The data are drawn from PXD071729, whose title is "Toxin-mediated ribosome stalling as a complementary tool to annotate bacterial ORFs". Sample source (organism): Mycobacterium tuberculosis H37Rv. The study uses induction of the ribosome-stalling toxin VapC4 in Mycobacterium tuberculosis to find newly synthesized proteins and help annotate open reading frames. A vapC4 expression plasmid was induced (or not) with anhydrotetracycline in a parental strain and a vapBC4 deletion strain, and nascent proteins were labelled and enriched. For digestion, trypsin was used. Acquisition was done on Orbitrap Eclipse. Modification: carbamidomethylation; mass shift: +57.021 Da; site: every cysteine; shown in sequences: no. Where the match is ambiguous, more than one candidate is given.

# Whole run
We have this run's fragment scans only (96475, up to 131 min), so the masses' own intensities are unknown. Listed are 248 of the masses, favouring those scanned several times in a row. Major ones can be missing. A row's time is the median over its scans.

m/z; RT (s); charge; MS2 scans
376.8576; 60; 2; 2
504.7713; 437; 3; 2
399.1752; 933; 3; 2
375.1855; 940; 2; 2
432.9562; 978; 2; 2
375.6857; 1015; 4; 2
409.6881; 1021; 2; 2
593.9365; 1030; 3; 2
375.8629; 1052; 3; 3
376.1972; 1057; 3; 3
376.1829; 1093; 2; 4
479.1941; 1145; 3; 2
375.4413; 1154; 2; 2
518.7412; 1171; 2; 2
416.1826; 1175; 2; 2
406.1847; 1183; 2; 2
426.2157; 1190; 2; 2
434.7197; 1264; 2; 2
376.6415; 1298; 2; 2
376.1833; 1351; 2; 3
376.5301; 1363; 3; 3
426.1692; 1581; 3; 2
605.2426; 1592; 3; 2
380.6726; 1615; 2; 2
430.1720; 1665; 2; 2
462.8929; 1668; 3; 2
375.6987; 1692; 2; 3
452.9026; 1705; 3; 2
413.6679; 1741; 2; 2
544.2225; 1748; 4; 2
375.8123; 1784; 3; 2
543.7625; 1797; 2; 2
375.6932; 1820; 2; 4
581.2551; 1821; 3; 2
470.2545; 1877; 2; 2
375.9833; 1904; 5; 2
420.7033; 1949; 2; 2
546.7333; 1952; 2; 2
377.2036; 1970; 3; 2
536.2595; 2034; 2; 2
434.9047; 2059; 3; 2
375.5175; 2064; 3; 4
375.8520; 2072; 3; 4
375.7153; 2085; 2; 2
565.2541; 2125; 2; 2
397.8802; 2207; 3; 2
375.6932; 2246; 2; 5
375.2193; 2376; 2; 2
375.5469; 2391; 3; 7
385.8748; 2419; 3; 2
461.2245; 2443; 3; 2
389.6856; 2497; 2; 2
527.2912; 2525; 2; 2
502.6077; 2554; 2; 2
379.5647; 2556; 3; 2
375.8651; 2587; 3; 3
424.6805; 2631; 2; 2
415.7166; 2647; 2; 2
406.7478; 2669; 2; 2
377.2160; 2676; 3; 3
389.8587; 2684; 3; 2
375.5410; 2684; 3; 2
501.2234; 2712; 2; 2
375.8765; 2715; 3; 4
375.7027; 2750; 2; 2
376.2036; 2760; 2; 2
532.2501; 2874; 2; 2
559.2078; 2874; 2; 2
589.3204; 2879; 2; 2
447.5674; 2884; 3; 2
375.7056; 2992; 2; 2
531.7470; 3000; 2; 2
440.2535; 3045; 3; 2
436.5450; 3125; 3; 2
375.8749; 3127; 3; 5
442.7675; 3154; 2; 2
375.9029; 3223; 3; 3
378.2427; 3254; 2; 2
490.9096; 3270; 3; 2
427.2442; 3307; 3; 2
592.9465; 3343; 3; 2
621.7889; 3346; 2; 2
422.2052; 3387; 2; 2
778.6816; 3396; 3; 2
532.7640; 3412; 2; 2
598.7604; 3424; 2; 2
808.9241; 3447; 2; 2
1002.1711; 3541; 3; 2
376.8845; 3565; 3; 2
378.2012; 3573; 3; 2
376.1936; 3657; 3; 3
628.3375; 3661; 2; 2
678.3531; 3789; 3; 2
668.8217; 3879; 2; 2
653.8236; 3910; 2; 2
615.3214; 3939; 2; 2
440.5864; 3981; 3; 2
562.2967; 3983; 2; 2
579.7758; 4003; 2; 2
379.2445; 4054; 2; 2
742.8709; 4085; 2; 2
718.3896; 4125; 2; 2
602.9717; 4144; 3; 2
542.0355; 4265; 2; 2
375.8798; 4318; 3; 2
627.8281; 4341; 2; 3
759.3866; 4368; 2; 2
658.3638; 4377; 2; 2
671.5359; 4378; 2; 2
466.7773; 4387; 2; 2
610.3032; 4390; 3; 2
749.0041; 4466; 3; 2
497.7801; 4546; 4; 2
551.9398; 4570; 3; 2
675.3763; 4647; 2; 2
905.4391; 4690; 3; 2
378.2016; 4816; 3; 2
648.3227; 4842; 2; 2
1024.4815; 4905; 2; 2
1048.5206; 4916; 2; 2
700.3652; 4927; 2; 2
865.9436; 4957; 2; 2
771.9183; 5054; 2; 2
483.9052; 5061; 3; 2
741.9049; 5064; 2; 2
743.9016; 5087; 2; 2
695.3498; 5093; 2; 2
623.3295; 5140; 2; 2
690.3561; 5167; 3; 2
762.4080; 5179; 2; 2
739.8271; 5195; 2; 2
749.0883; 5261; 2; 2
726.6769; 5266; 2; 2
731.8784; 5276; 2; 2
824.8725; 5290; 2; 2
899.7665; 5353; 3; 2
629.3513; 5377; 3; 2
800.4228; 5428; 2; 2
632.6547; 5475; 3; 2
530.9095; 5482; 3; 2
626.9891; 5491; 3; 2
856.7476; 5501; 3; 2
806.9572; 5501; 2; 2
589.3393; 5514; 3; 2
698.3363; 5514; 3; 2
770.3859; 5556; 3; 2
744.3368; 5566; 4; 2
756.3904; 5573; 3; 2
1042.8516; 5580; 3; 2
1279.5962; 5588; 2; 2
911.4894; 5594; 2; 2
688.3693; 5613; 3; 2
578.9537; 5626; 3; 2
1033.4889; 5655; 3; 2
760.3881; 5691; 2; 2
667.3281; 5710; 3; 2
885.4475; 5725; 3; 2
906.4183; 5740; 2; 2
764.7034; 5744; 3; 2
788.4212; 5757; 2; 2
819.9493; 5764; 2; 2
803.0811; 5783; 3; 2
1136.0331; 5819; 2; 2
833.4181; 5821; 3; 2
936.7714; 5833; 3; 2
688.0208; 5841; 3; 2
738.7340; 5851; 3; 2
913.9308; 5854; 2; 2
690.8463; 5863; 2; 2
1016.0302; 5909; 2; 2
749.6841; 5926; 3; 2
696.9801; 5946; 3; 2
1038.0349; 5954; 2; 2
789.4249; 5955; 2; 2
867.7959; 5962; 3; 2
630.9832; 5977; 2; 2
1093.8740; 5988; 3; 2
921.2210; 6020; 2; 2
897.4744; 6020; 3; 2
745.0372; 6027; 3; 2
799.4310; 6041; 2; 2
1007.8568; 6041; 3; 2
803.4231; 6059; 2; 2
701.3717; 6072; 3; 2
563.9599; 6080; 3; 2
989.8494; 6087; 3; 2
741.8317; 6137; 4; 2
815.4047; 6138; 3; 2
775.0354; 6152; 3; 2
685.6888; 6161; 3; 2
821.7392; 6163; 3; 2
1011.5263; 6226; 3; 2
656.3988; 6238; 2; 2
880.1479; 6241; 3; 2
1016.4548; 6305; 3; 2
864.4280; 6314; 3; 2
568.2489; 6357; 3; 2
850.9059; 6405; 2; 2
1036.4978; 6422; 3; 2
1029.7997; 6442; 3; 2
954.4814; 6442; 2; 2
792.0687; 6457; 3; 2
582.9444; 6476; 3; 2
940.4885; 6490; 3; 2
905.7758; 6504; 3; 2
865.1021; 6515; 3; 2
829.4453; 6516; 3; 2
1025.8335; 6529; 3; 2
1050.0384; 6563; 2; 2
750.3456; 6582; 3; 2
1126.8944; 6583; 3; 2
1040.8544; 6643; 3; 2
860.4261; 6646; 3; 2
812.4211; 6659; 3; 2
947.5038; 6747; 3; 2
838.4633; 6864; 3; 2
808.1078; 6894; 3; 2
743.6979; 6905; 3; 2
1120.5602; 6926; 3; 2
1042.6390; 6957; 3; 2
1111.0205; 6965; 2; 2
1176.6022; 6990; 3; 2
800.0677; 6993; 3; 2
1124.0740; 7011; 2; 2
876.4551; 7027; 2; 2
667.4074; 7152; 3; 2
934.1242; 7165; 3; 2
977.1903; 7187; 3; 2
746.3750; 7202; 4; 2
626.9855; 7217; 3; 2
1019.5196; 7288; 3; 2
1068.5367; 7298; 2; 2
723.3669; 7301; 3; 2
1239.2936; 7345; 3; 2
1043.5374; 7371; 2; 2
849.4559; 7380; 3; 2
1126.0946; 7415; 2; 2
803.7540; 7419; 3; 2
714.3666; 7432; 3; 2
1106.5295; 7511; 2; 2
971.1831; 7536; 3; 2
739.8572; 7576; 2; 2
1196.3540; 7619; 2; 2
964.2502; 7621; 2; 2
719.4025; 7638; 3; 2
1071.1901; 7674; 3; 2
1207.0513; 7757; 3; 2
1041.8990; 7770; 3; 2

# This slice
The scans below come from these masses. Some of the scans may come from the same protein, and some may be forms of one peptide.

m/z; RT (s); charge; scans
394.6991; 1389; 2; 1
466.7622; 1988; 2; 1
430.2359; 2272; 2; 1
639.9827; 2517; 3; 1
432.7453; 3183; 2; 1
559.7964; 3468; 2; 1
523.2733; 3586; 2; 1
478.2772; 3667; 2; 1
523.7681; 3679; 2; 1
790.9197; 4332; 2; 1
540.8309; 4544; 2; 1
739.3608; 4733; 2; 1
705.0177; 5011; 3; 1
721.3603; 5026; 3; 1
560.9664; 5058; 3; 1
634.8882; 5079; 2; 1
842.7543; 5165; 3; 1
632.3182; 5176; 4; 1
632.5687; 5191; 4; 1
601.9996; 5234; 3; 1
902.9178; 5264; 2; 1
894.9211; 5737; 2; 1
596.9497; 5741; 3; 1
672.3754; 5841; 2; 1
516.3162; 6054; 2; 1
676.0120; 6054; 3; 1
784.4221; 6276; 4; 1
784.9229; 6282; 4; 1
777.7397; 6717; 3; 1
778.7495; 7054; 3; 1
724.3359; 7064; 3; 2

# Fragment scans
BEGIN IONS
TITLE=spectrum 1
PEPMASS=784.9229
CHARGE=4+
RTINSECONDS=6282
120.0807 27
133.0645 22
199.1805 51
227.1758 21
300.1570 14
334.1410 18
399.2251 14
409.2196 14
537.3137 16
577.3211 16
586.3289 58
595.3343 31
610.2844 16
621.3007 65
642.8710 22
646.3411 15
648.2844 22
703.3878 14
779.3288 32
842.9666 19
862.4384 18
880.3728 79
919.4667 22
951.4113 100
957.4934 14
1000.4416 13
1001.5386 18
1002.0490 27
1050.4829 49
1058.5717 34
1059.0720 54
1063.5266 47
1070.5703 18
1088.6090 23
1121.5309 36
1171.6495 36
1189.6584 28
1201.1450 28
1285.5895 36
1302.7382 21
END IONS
Marked peaks: y3 409.2196 | y5 621.3007 | y7 862.4384 | y8 919.4667 | b19++ 1001.5386 | b19++ 13C 1002.0490 | b20++ 1058.5717 | b20++ 13C 1059.0720
Peptide: GTVALRPDAGPSWLRPLVDNVGQIPDAYR isolated at M+3
Probability correct: 60%
Source protein: Nudix hydrolase domain-containing protein (Rv3672c, I6XHX8), if the peptide is right

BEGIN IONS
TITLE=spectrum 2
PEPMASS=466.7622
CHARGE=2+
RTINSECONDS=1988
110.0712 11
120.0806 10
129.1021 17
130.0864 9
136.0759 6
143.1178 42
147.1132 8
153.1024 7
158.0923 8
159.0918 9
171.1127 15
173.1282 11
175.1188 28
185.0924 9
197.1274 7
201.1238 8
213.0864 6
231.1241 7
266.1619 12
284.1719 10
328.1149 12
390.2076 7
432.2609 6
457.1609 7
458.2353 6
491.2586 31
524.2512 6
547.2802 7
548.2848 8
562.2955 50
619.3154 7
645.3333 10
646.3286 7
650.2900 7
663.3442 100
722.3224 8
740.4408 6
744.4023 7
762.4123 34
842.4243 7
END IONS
Marked peaks: a2 143.1178 | b2-H2O 153.1024 | y1-NH3 158.0923 | b2 171.1127 | internal-VT-CO 173.1282 | y1 175.1188 | internal-VT 201.1238 | y3 390.2076 | y4 491.2586 | y5 562.2955 | y6-H2O 645.3333 | y6 663.3442 | y7-H2O 744.4023 | y7 762.4123
Peptide: GLVTATSQR
Probability correct: 99%
Source protein: Phosphate acetyltransferase (pta, P9WHP1)

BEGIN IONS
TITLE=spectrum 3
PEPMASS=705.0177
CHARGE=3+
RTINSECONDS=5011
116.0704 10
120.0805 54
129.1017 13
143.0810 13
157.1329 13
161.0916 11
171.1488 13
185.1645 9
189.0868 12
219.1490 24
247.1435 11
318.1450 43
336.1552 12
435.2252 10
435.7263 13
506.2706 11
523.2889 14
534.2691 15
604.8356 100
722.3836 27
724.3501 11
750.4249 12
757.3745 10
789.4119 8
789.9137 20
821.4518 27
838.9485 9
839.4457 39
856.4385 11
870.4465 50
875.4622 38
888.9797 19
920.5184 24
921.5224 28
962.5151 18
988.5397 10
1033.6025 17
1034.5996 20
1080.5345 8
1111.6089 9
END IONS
Marked peaks: imm. F 120.0805 | y1-H2O 129.1017 | a2 157.1329 | y7++ 435.7263 | y7 870.4465
Peptide: ALICSGPSDATGIPQFDHVK
Probability correct: 60%
Source protein: Uncharacterized glycosyltransferase Rv1524 (Rv1524, P9WN07), if the peptide is right
Probable second peptide in the scan: STFVVDEDGKIVVAQYNVK (3+), giving b2 189.0868 | b3 336.1552 | b4 435.2252 | y4 523.2889 | y6 722.3836 | y7 821.4518 | y8 920.5184 | y9 1033.6025

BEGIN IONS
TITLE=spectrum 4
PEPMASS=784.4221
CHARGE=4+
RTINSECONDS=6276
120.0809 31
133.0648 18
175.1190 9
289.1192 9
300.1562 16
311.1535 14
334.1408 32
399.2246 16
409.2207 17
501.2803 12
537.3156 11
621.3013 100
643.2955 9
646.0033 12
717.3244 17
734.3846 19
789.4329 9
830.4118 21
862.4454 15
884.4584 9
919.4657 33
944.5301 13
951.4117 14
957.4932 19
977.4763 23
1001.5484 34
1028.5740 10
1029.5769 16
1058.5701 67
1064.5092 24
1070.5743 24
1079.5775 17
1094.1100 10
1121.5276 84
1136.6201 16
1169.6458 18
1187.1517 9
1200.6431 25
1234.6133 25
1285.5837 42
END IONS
Marked peaks: y1 175.1190 | y5++ 311.1535 | y3 409.2207 | y5 621.3013 | y6 734.3846 | b15++ 789.4329 | y7 862.4454 | y8 919.4657 | b19++ 1001.5484 | b20++ 1058.5701 | b22++ 1136.6201 | b23++ 1200.6431
Peptide: GTVALRPDAGPSWLRPLVDNVGQIPDAYR isolated at M+1
Probability correct: 90%
Source protein: Nudix hydrolase domain-containing protein (Rv3672c, I6XHX8)

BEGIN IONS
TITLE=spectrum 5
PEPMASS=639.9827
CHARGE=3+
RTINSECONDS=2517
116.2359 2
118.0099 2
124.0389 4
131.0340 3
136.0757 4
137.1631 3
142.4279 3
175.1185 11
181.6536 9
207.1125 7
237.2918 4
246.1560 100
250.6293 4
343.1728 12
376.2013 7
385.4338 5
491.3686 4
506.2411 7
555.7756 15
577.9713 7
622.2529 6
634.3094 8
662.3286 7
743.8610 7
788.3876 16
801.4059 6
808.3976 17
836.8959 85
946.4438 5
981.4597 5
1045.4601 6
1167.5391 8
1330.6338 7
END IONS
Marked peaks: y1 175.1185 | y2 246.1560 | b3 343.1728 | y6++ 376.2013 | y9++ 555.7756 | parent-NH3+++ 634.3094 | b12++ 662.3286 | y14++ 788.3876 | b8 808.3976 | b15++ 836.8959 | y8-NH3 946.4438 | b11 1167.5391
Peptide: GERPAAPEFPDRHPDAR
Probability correct: 90%
Source protein: 3-hydroxyacyl-thioester dehydratase Y (htdY, I6YBZ8)

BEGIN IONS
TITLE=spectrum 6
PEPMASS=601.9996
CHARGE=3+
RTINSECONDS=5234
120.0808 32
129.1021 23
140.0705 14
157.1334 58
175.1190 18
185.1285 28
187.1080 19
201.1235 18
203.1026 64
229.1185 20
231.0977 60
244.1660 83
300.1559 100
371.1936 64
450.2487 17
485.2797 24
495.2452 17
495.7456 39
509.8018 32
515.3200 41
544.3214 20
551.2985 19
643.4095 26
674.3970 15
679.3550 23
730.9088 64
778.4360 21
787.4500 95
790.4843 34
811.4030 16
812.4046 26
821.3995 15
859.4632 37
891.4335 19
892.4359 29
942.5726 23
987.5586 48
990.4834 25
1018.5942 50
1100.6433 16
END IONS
Marked peaks: y1 175.1190 | a2 203.1026 | b2 231.0977 | y9-H2O++ 485.2797 | y5 544.3214 | y14++ 730.9088 | y15++ 787.4500 | y8 859.4632 | y9 987.5586 | y10 1100.6433
Peptide: TELGTTTIKDTVNAALR
Probability correct: 90%
Source protein: Putative antitoxin VapB51 (vapB51, I6WXS6)
Probable second peptide in the scan: AIDLFKPLASK (2+), giving b2 185.1285 | b3 300.1559 | y5 515.3200 | y6 643.4095 | y7 790.4843 | y9 1018.5942

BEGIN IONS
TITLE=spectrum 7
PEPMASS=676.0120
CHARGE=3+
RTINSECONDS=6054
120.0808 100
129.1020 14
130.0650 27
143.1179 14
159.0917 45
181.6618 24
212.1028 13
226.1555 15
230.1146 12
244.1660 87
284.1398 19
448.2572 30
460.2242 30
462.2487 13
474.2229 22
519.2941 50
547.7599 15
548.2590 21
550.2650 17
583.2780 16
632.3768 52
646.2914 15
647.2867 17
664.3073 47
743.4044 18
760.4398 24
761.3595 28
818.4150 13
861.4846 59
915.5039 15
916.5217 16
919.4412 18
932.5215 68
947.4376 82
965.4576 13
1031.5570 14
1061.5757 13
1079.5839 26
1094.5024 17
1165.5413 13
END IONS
Marked peaks: imm. F 120.0808 | y1-H2O 129.1020 | imm. W 159.0917 | b2 212.1028 | y2-H2O 226.1555 | internal-TQ 230.1146 | y2 244.1660 | internal-PW 284.1398 | y4 448.2572 | b4 462.2487 | b8++ 474.2229 | y5 519.2941 | b9++ 547.7599 | internal-PLHSD 550.2650 | b10++ 583.2780 | y6 632.3768 | b6-H2O 646.2914 | b6-NH3 647.2867 | b6 664.3073 | y7-NH3 743.4044 | y7 760.4398 | b7 761.3595 | y8 861.4846 | y9-NH3 915.5039 | a8 919.4412 | y9 932.5215 | b8 947.4376 | y10-H2O 1061.5757 | y10 1079.5839 | b9 1094.5024 | b10 1165.5413
Peptide: NPLHSDPWFATQLAGFPK
Probability correct: 99%
Source protein: 3-hydroxyacyl-thioester dehydratase Y (htdY, I6YBZ8)

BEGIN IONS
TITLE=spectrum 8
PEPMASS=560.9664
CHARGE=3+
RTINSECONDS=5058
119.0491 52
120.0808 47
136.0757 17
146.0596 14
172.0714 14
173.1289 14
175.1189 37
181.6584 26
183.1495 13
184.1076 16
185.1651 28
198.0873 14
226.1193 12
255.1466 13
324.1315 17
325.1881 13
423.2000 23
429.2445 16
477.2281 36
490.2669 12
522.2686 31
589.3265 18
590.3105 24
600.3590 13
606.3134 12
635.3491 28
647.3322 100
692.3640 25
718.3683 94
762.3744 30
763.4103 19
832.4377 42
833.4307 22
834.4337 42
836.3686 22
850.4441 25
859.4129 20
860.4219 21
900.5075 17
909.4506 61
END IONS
Marked peaks: y1 175.1189 | b3 324.1315 | b4 423.2000 | y4 477.2281 | b5 522.2686 | y5 590.3105 | b6 635.3491 | y6 647.3322 | y7 718.3683 | b8 763.4103 | b9-H2O 832.4377 | b9 850.4441
Peptide: DHAVVIGASIAGLCAAR
Probability correct: 99%
Source protein: Protein Rv3254 (Rv3254, O05897)

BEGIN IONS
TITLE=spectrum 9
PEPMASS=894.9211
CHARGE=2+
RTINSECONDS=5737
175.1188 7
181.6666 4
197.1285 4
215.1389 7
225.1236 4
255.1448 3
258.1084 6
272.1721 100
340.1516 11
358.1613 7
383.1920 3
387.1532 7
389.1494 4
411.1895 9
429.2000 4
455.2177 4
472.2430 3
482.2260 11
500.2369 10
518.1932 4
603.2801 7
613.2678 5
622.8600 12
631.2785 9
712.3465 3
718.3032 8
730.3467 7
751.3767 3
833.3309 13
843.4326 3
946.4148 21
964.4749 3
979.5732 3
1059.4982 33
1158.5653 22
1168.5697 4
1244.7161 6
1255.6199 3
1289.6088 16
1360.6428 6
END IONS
Marked peaks: y1 175.1188 | a2 215.1389 | b2-H2O 225.1236 | y2-NH3 255.1448 | internal-DAA 258.1084 | y2 272.1721 | b3-H2O 340.1516 | b3 358.1613 | internal-DAAM 389.1494 | b4-H2O 411.1895 | b4 429.2000 | a5 472.2430 | b5-H2O 482.2260 | b5 500.2369 | y5 603.2801 | b6-H2O 613.2678 | b6 631.2785 | y6 718.3032 | b7 730.3467 | y7 833.3309 | b8 843.4326 | y8 946.4148 | y9 1059.4982 | y10 1158.5653 | b11-H2O 1168.5697 | y11 1289.6088 | y12 1360.6428
Peptide: ELDAAMVLIDDESDPR
Probability correct: 99%
Source protein: Nudix hydrolase domain-containing protein (Rv3672c, I6XHX8)

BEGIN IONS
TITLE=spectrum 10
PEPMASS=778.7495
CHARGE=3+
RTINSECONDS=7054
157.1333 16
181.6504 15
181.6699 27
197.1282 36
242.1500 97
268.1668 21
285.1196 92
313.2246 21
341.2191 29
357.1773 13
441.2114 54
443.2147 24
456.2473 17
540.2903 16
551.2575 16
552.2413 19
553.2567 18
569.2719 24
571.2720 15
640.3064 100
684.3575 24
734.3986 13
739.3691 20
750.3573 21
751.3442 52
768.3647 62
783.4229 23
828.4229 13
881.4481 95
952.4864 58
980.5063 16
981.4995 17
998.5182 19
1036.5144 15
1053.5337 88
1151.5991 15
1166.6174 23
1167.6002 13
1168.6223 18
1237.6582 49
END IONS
Marked peaks: b3 242.1500 | y2 285.1196 | a4 313.2246 | b4 341.2191 | y4 441.2114 | internal-LVDD 443.2147 | b5 456.2473 | y5-H2O 551.2575 | y5-NH3 552.2413 | b6-H2O 553.2567 | y5 569.2719 | b6 571.2720 | y6 640.3064 | b7 684.3575 | y7-H2O 750.3573 | y7-NH3 751.3442 | y7 768.3647 | b8 783.4229 | y8 881.4481 | y9 952.4864 | b10-H2O 980.5063 | b10-NH3 981.4995 | b10 998.5182 | y10-NH3 1036.5144 | y10 1053.5337 | b12-NH3 1151.5991 | y11 1166.6174 | b12 1168.6223 | y12 1237.6582
Peptide: GALVDDIVNTVAITAIQAQGVHE
Probability correct: 99%
Source protein: Phosphate acetyltransferase (pta, P9WHP1)

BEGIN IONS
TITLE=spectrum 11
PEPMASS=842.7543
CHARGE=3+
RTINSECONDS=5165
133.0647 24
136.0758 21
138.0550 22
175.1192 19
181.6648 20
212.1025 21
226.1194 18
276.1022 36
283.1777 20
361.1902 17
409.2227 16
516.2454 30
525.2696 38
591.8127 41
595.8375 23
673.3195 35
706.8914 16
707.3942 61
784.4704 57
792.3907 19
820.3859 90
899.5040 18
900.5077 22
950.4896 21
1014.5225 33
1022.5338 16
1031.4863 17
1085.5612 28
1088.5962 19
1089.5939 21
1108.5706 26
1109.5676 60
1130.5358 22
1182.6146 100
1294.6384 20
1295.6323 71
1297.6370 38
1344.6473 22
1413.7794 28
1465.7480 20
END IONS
Marked peaks: y1 175.1192 | internal-PGG 212.1025 | b11++ 516.2454 | internal-PGGVVD 525.2696 | y12++ 591.8127 | b7 673.3195 | y8 784.4704 | a8 792.3907 | b8 820.3859 | y9 899.5040 | y10 1014.5225 | b11 1031.4863 | y11 1085.5612 | y12 1182.6146 | y13 1297.6370 | b14 1344.6473
Peptide: HHAGQAAFPGGVVDPADDGPVATALR
Probability correct: 90%
Source protein: Nudix hydrolase domain-containing protein (Rv3672c, I6XHX8)
Probable second peptide in the scan: AM[Oxidation]GLGESAEEAIVAYR (2+), giving b3 276.1022 | y3 409.2227 | y10 1108.5706 | y12 1294.6384

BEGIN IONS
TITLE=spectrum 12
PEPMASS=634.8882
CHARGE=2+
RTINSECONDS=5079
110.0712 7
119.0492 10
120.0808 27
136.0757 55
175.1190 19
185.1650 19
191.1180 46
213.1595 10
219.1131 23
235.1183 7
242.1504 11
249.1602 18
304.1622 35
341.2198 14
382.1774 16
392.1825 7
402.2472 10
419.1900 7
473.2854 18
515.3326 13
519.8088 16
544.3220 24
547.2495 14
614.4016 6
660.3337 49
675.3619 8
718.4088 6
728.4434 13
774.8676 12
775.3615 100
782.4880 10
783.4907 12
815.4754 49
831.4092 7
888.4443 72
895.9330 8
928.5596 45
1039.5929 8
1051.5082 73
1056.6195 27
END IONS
Marked peaks: y1 175.1190 | a2 185.1650 | b2 213.1595 | b3 341.2198 | y4 515.3326 | y9-H2O++ 519.8088 | y5 614.4016 | y6 728.4434 | y7 815.4754 | y8 928.5596 | y9-NH3 1039.5929 | y9 1056.6195
Peptide: VLQLSNVQIVR
Probability correct: 99%
Source protein: Protein Rv3254 (Rv3254, O05897)
Probable second peptide in the scan: AFYLDLQDER (2+), giving b2 219.1131 | y2 304.1622 | b3 382.1774 | y3 419.1900 | y4 547.2495 | y5 660.3337 | y6 775.3615 | y7 888.4443 | y8 1051.5082

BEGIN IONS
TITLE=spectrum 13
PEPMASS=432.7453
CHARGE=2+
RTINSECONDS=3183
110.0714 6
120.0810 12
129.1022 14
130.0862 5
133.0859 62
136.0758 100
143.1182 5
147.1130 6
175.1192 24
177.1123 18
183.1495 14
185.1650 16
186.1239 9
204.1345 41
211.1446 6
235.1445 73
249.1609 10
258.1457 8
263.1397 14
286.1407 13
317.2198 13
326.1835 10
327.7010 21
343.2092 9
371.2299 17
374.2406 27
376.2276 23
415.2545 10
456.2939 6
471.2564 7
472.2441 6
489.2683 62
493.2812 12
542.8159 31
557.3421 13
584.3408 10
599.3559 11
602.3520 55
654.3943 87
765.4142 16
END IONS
Marked peaks: y1-H2O 129.1022 | y1-NH3 130.0862 | imm. Y 136.0758 | y1 147.1130 | a2 235.1445 | b2 263.1397 | internal-ADV 286.1407 | y3 317.2198 | y6-H2O 584.3408 | y6 602.3520 | y7 765.4142
Peptide: VYADVVAK
Probability correct: 99%
Source protein: Possible methyltransferase (Methylase) (Rv0213c, P96395)
Probable second peptide in the scan: LPPTLPAR (2+), giving y1 175.1192 | b2 211.1446 | y3 343.2092 | y4 456.2939 | y5 557.3421 | y6 654.3943

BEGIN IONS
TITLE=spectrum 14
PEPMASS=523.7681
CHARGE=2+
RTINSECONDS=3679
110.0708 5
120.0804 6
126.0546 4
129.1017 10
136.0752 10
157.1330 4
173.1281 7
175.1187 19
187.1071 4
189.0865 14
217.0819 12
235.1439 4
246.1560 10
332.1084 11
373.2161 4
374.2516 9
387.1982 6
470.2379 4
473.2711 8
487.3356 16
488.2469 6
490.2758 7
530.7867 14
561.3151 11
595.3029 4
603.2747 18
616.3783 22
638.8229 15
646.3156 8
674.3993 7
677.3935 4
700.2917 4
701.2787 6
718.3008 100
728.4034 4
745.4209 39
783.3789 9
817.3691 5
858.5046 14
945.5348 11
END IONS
Marked peaks: imm. F 120.0804 | y1 175.1187 | y2 246.1560 | y9++ 488.2469 | y4 490.2758 | y5 561.3151 | y6 674.3993
Peptide: AN[Deamidated]GEIAFPAR
Probability correct: 98%
Source protein: Uncharacterized glycosyltransferase Rv1524 (Rv1524, P9WN07)

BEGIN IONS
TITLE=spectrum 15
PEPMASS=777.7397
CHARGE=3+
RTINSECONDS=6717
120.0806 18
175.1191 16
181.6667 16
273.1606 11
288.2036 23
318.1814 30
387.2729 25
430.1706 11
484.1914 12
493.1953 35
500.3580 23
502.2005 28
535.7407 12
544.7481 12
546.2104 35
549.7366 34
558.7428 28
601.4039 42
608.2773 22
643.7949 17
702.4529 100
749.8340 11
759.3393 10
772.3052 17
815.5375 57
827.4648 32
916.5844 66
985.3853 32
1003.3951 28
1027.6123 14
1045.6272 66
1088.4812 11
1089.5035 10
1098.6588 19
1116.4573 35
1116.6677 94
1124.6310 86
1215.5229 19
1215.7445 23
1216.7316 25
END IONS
Marked peaks: y1 175.1191 | y2 288.2036 | y3 387.2729 | b8++ 430.1706 | b10-H2O++ 493.1953 | y4 500.3580 | b10++ 502.2005 | b5 546.2104 | b11-H2O++ 549.7366 | b11++ 558.7428 | y5 601.4039 | b12++ 608.2773 | b13++ 643.7949 | y6 702.4529 | b15-H2O++ 749.8340 | b7 772.3052 | y7 815.5375 | y8 916.5844 | b10-H2O 985.3853 | b10 1003.3951 | y9-H2O 1027.6123 | y9 1045.6272 | y10-H2O 1098.6588 | y10 1116.6677 | y11 1215.7445
Peptide: GRGCDPESGSLVAETLTTLVLR
Probability correct: 99%
Source protein: 3-hydroxyacyl-thioester dehydratase Y (htdY, I6YBZ8)

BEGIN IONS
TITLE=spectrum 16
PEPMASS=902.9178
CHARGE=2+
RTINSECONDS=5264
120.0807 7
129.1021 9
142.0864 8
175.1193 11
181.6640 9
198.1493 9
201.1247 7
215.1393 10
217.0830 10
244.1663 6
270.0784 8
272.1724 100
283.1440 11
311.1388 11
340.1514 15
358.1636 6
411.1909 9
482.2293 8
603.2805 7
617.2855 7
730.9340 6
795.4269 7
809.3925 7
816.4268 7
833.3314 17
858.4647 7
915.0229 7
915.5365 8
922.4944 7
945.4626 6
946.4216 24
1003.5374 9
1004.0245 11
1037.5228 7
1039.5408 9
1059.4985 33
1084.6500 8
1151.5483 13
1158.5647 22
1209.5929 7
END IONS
Compared with scan 9, this peptide measures about 15.99 Da heavier. The peaks in common include that scan's b3, y1, y2, y5, y7, y8, y9 and y10.
Marked peaks: y1 175.1193 | a2 215.1393 | internal-ES 217.0830 | y2 272.1724 | b3-H2O 340.1514 | b3 358.1636 | b4-H2O 411.1909 | b5-H2O 482.2293 | y5 603.2805 | b8-CH4SO 795.4269 | y7 833.3314 | y8 946.4216 | y9 1059.4985 | y10 1158.5647
Peptide: ELDAAM[Oxidation]VLIDDESDPR
Probability correct: 99%
Source protein: Nudix hydrolase domain-containing protein (Rv3672c, I6XHX8)

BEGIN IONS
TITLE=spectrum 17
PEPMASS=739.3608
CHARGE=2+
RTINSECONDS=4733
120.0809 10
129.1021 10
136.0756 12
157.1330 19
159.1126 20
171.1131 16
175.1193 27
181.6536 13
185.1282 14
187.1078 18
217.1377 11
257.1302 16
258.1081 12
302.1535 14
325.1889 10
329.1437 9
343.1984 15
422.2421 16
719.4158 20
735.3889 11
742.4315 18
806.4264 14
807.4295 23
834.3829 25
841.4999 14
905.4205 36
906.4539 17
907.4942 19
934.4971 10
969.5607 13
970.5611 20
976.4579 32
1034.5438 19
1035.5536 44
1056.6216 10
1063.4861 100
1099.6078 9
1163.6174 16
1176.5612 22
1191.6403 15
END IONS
Marked peaks: b2 171.1131 | y1 175.1193 | b3 302.1535 | internal-ISAA 343.1984 | y7 834.3829 | y8 905.4205 | y9 976.4579 | y10 1063.4861 | y11 1176.5612
Peptide: VAMISAACAELGER
Probability correct: 99%
Source protein: Uncharacterized glycosyltransferase Rv1524 (Rv1524, P9WN07)

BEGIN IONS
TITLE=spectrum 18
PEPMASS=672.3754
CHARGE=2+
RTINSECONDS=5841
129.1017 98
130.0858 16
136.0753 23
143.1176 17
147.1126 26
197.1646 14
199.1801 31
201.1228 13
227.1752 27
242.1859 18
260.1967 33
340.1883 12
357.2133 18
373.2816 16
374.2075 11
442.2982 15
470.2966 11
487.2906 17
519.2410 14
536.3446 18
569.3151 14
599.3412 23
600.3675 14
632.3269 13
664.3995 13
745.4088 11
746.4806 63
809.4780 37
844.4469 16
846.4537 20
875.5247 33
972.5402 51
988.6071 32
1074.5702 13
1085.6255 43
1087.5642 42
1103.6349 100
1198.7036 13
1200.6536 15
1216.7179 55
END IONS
Marked peaks: y1-H2O 129.1017 | y1-NH3 130.0858 | a2 143.1176 | y1 147.1126 | y2-NH3 201.1228 | a3 242.1859 | y5 519.2410 | b6 599.3412 | y6 632.3269 | y7 745.4088 | y8 846.4537 | y10 1074.5702
Peptide: GIVDLTILGDEAK
Probability correct: 99%
Source protein: Phosphate acetyltransferase (pta, P9WHP1)
Probable second peptide in the scan: KLDIEPIYLLK (2+), giving y2 260.1967 | b3 357.2133 | y3 373.2816 | b4 470.2966 | y4 536.3446 | y6 746.4806 | b7 809.4780 | y7 875.5247 | b8 972.5402 | y8 988.6071 | b9 1085.6255 | y9 1103.6349 | b10 1198.7036 | y10 1216.7179

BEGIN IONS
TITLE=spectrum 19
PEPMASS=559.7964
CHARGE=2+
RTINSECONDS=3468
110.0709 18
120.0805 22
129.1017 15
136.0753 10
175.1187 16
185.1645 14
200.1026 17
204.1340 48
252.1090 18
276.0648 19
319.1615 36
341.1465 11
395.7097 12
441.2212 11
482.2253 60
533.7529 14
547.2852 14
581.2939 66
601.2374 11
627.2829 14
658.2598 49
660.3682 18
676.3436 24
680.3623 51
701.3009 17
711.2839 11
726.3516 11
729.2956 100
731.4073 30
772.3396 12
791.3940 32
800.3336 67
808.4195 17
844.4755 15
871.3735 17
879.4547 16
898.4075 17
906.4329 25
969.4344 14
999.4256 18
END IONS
Marked peaks: imm. F 120.0805 | y1 175.1187 | a2 185.1645 | y5 676.3436 | y7 906.4329
Peptide: LVTEPQFER
Probability correct: 50%
Source protein: Protein Rv3254 (Rv3254, O05897), if the peptide is right

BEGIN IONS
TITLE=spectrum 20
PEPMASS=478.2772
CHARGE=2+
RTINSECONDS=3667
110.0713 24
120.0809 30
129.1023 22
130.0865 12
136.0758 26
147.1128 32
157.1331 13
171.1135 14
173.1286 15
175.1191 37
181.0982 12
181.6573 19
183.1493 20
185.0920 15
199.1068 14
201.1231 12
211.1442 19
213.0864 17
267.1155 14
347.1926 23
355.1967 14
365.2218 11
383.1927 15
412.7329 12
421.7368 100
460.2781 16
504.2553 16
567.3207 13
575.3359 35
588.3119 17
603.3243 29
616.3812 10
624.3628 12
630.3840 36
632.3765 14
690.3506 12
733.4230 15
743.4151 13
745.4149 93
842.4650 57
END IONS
Marked peaks: y1-H2O 129.1023 | y1-NH3 130.0865 | y1 147.1128 | internal-GL 171.1135 | a2 183.1493 | internal-PD-CO 185.0920 | b2 211.1442 | internal-PD 213.0864 | y3 347.1926 | a4 355.1967 | b4 383.1927 | y8-H2O++ 412.7329 | y8++ 421.7368 | y4 460.2781 | y6 630.3840 | y7 745.4149 | y8 842.4650
Peptide: IPDGLIAEK
Probability correct: 99%
Source protein: Protein Rv3254 (Rv3254, O05897)

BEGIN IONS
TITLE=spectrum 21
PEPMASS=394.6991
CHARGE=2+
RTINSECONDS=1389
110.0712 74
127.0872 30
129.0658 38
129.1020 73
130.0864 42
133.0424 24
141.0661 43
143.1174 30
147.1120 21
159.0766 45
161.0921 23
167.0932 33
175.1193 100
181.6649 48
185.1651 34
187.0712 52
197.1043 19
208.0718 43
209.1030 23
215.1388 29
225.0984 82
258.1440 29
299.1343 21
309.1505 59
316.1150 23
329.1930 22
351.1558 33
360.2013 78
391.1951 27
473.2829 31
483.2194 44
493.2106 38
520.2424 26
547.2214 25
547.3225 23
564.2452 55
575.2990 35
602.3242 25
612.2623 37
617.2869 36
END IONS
Marked peaks: a2 159.0766 | y1 175.1193 | b2 187.0712 | b3 316.1150 | y4 360.2013 | y5 473.2829 | y6 602.3242
Peptide: ADEIGAGR
Probability correct: 95%
Source protein: Isoniazid-induced protein IniC (iniC, P9WJ95)

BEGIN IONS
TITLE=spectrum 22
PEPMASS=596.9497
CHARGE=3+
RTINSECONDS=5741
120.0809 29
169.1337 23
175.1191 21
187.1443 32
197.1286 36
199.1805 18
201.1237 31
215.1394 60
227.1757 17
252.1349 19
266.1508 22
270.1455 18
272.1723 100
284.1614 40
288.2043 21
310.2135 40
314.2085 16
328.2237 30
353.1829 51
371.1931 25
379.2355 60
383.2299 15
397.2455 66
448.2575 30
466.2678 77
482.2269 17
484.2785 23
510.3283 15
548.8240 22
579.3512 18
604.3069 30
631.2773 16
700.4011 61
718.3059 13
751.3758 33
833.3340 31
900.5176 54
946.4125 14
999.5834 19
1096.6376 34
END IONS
The same neutral mass as scan 9, in a different charge state and at about the same time. The peaks in common include that scan's b6, y1, y2, y6, y7 and y8.
Marked peaks: y1 175.1191 | a2 215.1394 | y2 272.1723 | internal-LDAA 371.1931 | b5-H2O 482.2269 | b6 631.2773 | y6 718.3059 | y7 833.3340 | y8 946.4125
Peptide: ELDAAMVLIDDESDPR
Probability correct: 90%
Source protein: Nudix hydrolase domain-containing protein (Rv3672c, I6XHX8)

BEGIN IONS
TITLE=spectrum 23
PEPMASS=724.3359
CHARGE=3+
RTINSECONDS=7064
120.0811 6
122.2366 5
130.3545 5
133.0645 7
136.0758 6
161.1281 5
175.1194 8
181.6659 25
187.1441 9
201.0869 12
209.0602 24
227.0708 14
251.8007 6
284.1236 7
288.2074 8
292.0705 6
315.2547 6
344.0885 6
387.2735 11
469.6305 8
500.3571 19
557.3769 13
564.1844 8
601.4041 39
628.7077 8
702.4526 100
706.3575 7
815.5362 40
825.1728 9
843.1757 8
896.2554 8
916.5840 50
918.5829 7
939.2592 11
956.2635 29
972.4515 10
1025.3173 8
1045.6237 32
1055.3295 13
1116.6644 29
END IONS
Compared with scan 15, this peptide measures about 160.21 Da lighter. The peaks in common include that scan's y3, y4, y5, y6, y7, y8, y9 and y10. Shifted by that mass: that scan's b10 to 843.1757 (b8 here).
Marked peaks: y1 175.1194 | internal-AE 201.0869 | y3 387.2735 | y4 500.3571 | y5 601.4041 | y6 702.4526 | y7 815.5362 | b8-H2O 825.1728 | b8 843.1757 | y8 916.5840 | b9 956.2635 | y9 1045.6237 | b10 1055.3295 | y10 1116.6644
Peptide: GCDPESGSLVAETLTTLVLR with an iron(III) ion in place of three protons (+52.911 Da); the site is not settled
Probability correct: 90%
Source protein: 3-hydroxyacyl-thioester dehydratase Y (htdY, I6YBZ8)

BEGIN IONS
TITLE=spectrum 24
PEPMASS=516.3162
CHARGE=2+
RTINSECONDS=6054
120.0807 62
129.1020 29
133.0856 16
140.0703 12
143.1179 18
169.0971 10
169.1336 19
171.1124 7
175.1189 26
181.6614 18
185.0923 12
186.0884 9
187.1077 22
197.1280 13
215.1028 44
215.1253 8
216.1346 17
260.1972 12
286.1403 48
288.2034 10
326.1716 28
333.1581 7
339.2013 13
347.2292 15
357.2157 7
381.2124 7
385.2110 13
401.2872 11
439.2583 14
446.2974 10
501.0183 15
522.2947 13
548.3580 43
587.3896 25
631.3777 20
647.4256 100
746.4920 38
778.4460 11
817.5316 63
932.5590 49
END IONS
Marked peaks: imm. F 120.0807 | internal-AV-CO 143.1179 | internal-AV 171.1124 | y1 175.1189 | a2 187.1077 | b2 215.1028 | b3 286.1403 | y2 288.2034 | a4 357.2157 | b4 385.2110 | y3 401.2872 | y4 548.3580 | y5 647.4256 | y6 746.4920 | y7 817.5316 | y8 932.5590
Peptide: VDAVVFLLR
Probability correct: 99%
Source protein: Isoniazid-induced protein IniC (iniC, P9WJ95)
Probable second peptide in the scan: ETPVELTFGQVSKI (3+), giving y2 260.1972 | y3 347.2292 | y4 446.2974 | y6 631.3777 | y7 778.4460

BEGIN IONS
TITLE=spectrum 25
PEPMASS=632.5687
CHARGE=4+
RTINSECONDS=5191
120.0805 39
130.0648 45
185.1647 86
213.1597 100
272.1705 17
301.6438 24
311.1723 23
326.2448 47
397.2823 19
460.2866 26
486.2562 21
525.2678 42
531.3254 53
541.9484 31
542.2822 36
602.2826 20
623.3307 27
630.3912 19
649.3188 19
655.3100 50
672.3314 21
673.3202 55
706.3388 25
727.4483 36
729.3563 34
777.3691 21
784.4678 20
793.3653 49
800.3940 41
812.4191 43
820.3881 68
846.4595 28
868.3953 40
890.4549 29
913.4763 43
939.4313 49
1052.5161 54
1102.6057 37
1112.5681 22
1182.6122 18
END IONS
Marked peaks: imm. F 120.0805 | b6++ 301.6438 | internal-PGGV 311.1723 | y4 460.2866 | internal-PGGVVD 525.2678 | y5 531.3254 | b6 602.2826 | y6 630.3912 | y13++ 649.3188 | b7-H2O 655.3100 | b7 673.3202 | y7 727.4483 | y8 784.4678 | b8 820.3881 | y12 1182.6122
Peptide: HHAGQAAFPGGVVDPADDGPVATALR isolated at M+1
Probability correct: 90%
Source protein: Nudix hydrolase domain-containing protein (Rv3672c, I6XHX8)

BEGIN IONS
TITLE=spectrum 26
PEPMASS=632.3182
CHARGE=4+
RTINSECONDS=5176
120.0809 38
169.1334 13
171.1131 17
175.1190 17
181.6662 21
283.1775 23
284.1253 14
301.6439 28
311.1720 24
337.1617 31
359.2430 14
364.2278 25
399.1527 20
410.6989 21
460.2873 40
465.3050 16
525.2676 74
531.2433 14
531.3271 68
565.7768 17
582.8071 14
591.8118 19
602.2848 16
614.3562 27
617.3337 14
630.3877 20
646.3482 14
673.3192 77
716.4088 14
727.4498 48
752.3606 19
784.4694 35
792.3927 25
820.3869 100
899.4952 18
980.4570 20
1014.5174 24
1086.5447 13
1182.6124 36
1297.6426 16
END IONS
The same neutral mass as scan 11, at another charge and at about the same time. The peaks in common include scan 11's b8, y1, y8, y9, y10, y12, y12++ and y13.
Marked peaks: imm. F 120.0809 | internal-VA 171.1131 | y1 175.1190 | internal-DPA 284.1253 | b6++ 301.6439 | internal-PGGV 311.1720 | b7++ 337.1617 | y3 359.2430 | y7++ 364.2278 | internal-DPAD 399.1527 | b8++ 410.6989 | y4 460.2873 | internal-PGGVVD 525.2676 | b5 531.2433 | y5 531.3271 | b12++ 565.7768 | y12-H2O++ 582.8071 | y12++ 591.8118 | b6 602.2848 | y6 630.3877 | b7 673.3192 | y7 727.4498 | y8 784.4694 | a8 792.3927 | b8 820.3869 | y9 899.4952 | y10 1014.5174 | y12 1182.6124 | y13 1297.6426
Peptide: HHAGQAAFPGGVVDPADDGPVATALR
Probability correct: 99%
Source protein: Nudix hydrolase domain-containing protein (Rv3672c, I6XHX8)

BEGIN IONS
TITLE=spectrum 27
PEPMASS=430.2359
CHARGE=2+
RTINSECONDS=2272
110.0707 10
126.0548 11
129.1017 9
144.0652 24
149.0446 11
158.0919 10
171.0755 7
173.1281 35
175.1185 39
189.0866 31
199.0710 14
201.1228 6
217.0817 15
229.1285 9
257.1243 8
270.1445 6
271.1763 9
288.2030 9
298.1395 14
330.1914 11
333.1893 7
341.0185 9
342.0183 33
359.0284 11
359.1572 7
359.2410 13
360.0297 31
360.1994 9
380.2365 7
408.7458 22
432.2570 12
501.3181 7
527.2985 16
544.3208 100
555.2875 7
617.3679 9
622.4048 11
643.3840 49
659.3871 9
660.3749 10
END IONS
Marked peaks: y1-NH3 158.0919 | internal-TV-CO 173.1281 | y1 175.1185 | a2 189.0866 | b2-H2O 199.0710 | internal-TV 201.1228 | b2 217.0817 | internal-NAA 257.1243 | y2-NH3 271.1763 | y2 288.2030 | b3-H2O 298.1395 | y3 359.2410 | y5-NH3 527.2985 | y5 544.3208 | y6 643.3840
Peptide: DTVNAALR
Probability correct: 99%
Source protein: Putative antitoxin VapB51 (vapB51, I6WXS6)

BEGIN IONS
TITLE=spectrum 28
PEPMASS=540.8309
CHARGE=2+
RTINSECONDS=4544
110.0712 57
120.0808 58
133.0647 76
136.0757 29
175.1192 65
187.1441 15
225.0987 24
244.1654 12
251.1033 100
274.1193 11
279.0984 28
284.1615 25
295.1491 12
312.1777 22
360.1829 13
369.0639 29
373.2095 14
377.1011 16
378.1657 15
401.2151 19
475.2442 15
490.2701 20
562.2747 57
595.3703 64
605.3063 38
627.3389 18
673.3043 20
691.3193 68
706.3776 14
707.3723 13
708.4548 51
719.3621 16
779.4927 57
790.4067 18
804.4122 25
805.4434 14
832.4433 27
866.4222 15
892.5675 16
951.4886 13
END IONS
Marked peaks: imm. H 110.0712 | y1 175.1192 | b3-H2O 284.1615 | y2-NH3 295.1491 | y2 312.1777 | b4 373.2095 | y5 595.3703 | y6 708.4548 | y7 779.4927 | y8 892.5675
Peptide: STIALGLLHR
Probability correct: 99%
Source protein: Phosphate acetyltransferase (pta, P9WHP1)
Probable second peptide in the scan: DYVLHRPGAAEFLESYHR (4+), giving b2 279.0984 | b3 378.1657 | y3 475.2442 | y4 562.2747 | y5 691.3193

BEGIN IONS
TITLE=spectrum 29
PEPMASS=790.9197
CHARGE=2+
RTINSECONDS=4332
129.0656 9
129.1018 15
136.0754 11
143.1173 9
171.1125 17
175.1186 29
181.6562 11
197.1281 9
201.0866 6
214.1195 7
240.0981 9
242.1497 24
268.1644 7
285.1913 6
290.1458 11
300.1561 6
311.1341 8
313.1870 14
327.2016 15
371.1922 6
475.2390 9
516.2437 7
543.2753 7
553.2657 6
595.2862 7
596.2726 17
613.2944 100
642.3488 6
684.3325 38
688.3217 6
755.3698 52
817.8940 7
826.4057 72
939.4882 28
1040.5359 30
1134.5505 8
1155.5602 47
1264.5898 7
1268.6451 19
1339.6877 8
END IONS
Marked peaks: a2 143.1173 | b2 171.1125 | y1 175.1186 | internal-AAA 214.1195 | b3 242.1497 | a4 285.1913 | y2 290.1458 | internal-ALD 300.1561 | b4 313.1870 | internal-AAAL 327.2016 | internal-AALD 371.1922 | y4 516.2437 | y5-H2O 595.2862 | y5-NH3 596.2726 | y5 613.2944 | b7 642.3488 | y6 684.3325 | y7 755.3698 | y8 826.4057 | y9 939.4882 | y10 1040.5359 | y11 1155.5602 | y12 1268.6451 | y13 1339.6877
Peptide: VAAALDTLAAAPPEDR
Probability correct: 99%
Source protein: Putative antitoxin VapB51 (vapB51, I6WXS6)

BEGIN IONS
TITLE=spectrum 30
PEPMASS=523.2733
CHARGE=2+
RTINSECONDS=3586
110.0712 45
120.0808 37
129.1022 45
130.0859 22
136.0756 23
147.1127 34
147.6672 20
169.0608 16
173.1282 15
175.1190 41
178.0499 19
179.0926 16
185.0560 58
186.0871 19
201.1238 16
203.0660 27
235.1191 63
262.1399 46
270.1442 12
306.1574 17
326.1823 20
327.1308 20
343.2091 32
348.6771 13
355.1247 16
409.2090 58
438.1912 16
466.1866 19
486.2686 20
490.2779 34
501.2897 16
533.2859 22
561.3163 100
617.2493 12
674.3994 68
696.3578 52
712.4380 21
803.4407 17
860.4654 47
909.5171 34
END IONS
Compared with scan 14, this peptide measures about 0.99 Da lighter. Shared peaks include scan 14's y1, y4, y5 and y6.
Marked peaks: imm. F 120.0808 | b2-NH3 169.0608 | y1 175.1190 | b2 186.0871 | y3-NH3 326.1823 | y3 343.2091 | b4-NH3 355.1247 | y4 490.2779 | y5 561.3163 | y6 674.3994 | y7 803.4407 | y8 860.4654
Peptide: ANGEIAFPAR
Probability correct: 99%
Source protein: Uncharacterized glycosyltransferase Rv1524 (Rv1524, P9WN07)

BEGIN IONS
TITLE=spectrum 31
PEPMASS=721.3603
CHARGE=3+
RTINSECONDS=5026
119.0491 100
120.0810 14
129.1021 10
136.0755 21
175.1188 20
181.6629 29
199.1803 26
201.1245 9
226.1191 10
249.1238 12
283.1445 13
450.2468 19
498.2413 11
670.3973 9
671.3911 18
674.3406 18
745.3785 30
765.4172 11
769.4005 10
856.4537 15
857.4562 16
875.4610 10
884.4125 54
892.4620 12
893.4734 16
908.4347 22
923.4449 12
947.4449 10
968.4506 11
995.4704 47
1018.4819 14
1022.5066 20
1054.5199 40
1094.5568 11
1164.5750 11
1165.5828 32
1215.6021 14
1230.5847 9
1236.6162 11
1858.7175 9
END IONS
Marked peaks: imm. F 120.0810 | imm. Y 136.0755 | y1 175.1188 | internal-TV 201.1245 | y3 450.2468 | y8++ 498.2413 | y5 674.3406 | y6 745.3785 | b8 884.4125 | y7 908.4347 | y8 995.4704 | b10 1054.5199 | y10 1165.5828 | b12-H2O 1236.6162
Peptide: RPAEDTVDIGISYASHQFR
Probability correct: 99%
Source protein: Protein Rv3254 (Rv3254, O05897)

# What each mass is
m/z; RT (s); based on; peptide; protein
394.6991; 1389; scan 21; ADEIGAGR; iniC
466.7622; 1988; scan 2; GLVTATSQR; pta
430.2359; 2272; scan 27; DTVNAALR; vapB51
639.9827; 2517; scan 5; GERPAAPEFPDRHPDAR; htdY
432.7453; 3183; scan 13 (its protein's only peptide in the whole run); VYADVVAK; Possible methyltransferase (Methylase) (P96395) (rests on one peptide)
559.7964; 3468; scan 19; LVTEPQFER (uncertain); Rv3254, if the peptide is right
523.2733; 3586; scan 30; ANGEIAFPAR; Rv1524
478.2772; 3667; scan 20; IPDGLIAEK; Rv3254
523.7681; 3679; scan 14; AN[Deamidated]GEIAFPAR; Rv1524
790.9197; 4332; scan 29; VAAALDTLAAAPPEDR; vapB51
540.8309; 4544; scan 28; STIALGLLHR; pta
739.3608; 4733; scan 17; VAMISAACAELGER; Rv1524
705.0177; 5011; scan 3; ALICSGPSDATGIPQFDHVK (uncertain); Rv1524, if the peptide is right
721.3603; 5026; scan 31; RPAEDTVDIGISYASHQFR; Rv3254
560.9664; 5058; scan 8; DHAVVIGASIAGLCAAR; Rv3254
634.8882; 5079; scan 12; VLQLSNVQIVR; Rv3254
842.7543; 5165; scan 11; HHAGQAAFPGGVVDPADDGPVATALR; Nudix hydrolase domain-containing protein (I6XHX8)
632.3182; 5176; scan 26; HHAGQAAFPGGVVDPADDGPVATALR; Nudix hydrolase domain-containing protein (I6XHX8)
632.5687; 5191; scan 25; HHAGQAAFPGGVVDPADDGPVATALR isolated at M+1; Nudix hydrolase domain-containing protein (I6XHX8)
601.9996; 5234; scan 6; TELGTTTIKDTVNAALR; vapB51
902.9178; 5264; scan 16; ELDAAM[Oxidation]VLIDDESDPR; Nudix hydrolase domain-containing protein (I6XHX8)
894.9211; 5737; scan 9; ELDAAMVLIDDESDPR; Nudix hydrolase domain-containing protein (I6XHX8)
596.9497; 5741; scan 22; ELDAAMVLIDDESDPR; Nudix hydrolase domain-containing protein (I6XHX8)
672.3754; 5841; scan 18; GIVDLTILGDEAK; pta
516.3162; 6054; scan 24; VDAVVFLLR; iniC
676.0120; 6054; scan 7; NPLHSDPWFATQLAGFPK; htdY
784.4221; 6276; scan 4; GTVALRPDAGPSWLRPLVDNVGQIPDAYR isolated at M+1; Nudix hydrolase domain-containing protein (I6XHX8)
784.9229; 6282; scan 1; GTVALRPDAGPSWLRPLVDNVGQIPDAYR isolated at M+3 (uncertain); Nudix hydrolase domain-containing protein (I6XHX8), if the peptide is right
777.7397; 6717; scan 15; GRGCDPESGSLVAETLTTLVLR; htdY
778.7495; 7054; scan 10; GALVDDIVNTVAITAIQAQGVHE; pta
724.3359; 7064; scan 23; GCDPESGSLVAETLTTLVLR with an iron(III) ion in place of three protons (+52.911 Da); the site is not settled; htdY

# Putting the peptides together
- Scans 2, 10, 18 and 28: 4 peptides of Phosphate acetyltransferase (pta, P9WHP1). These scans cover residues 19-28, 323-331, 402-414 and 668-690 of its 690 residues.
- Scans 4, 9, 11, 16, 22, 25 and 26: 3 peptides of Nudix hydrolase domain-containing protein (Rv3672c, I6XHX8). These scans cover residues 19-47, 112-137 and 258-273 of its 273 residues. Scan 1 may belong here too.
- Scans 5, 7, 15 and 23: 4 peptides of 3-hydroxyacyl-thioester dehydratase Y (htdY, I6YBZ8). These scans cover residues 121-142, 152-168 and 188-205 of its 290 residues.
- Scans 6, 27 and 29: 3 peptides of Putative antitoxin VapB51 (vapB51, I6WXS6). These scans cover residues 18-34 and 44-59 of its 64 residues.
- Scans 8, 12, 20 and 31: 4 peptides of Protein Rv3254 (Rv3254, O05897). These scans cover residues 10-26, 133-143 and 204-231 of its 474 residues. Scan 19 may belong here too.
- Scans 14, 17 and 30: 2 peptides of Uncharacterized glycosyltransferase Rv1524 (Rv1524, P9WN07). These scans cover residues 139-148 and 265-278 of its 414 residues. Scan 3 may belong here too.
- Scans 21 and 24: 2 peptides of Isoniazid-induced protein IniC (iniC, P9WJ95). These scans cover residues 171-179 and 212-219 of its 493 residues.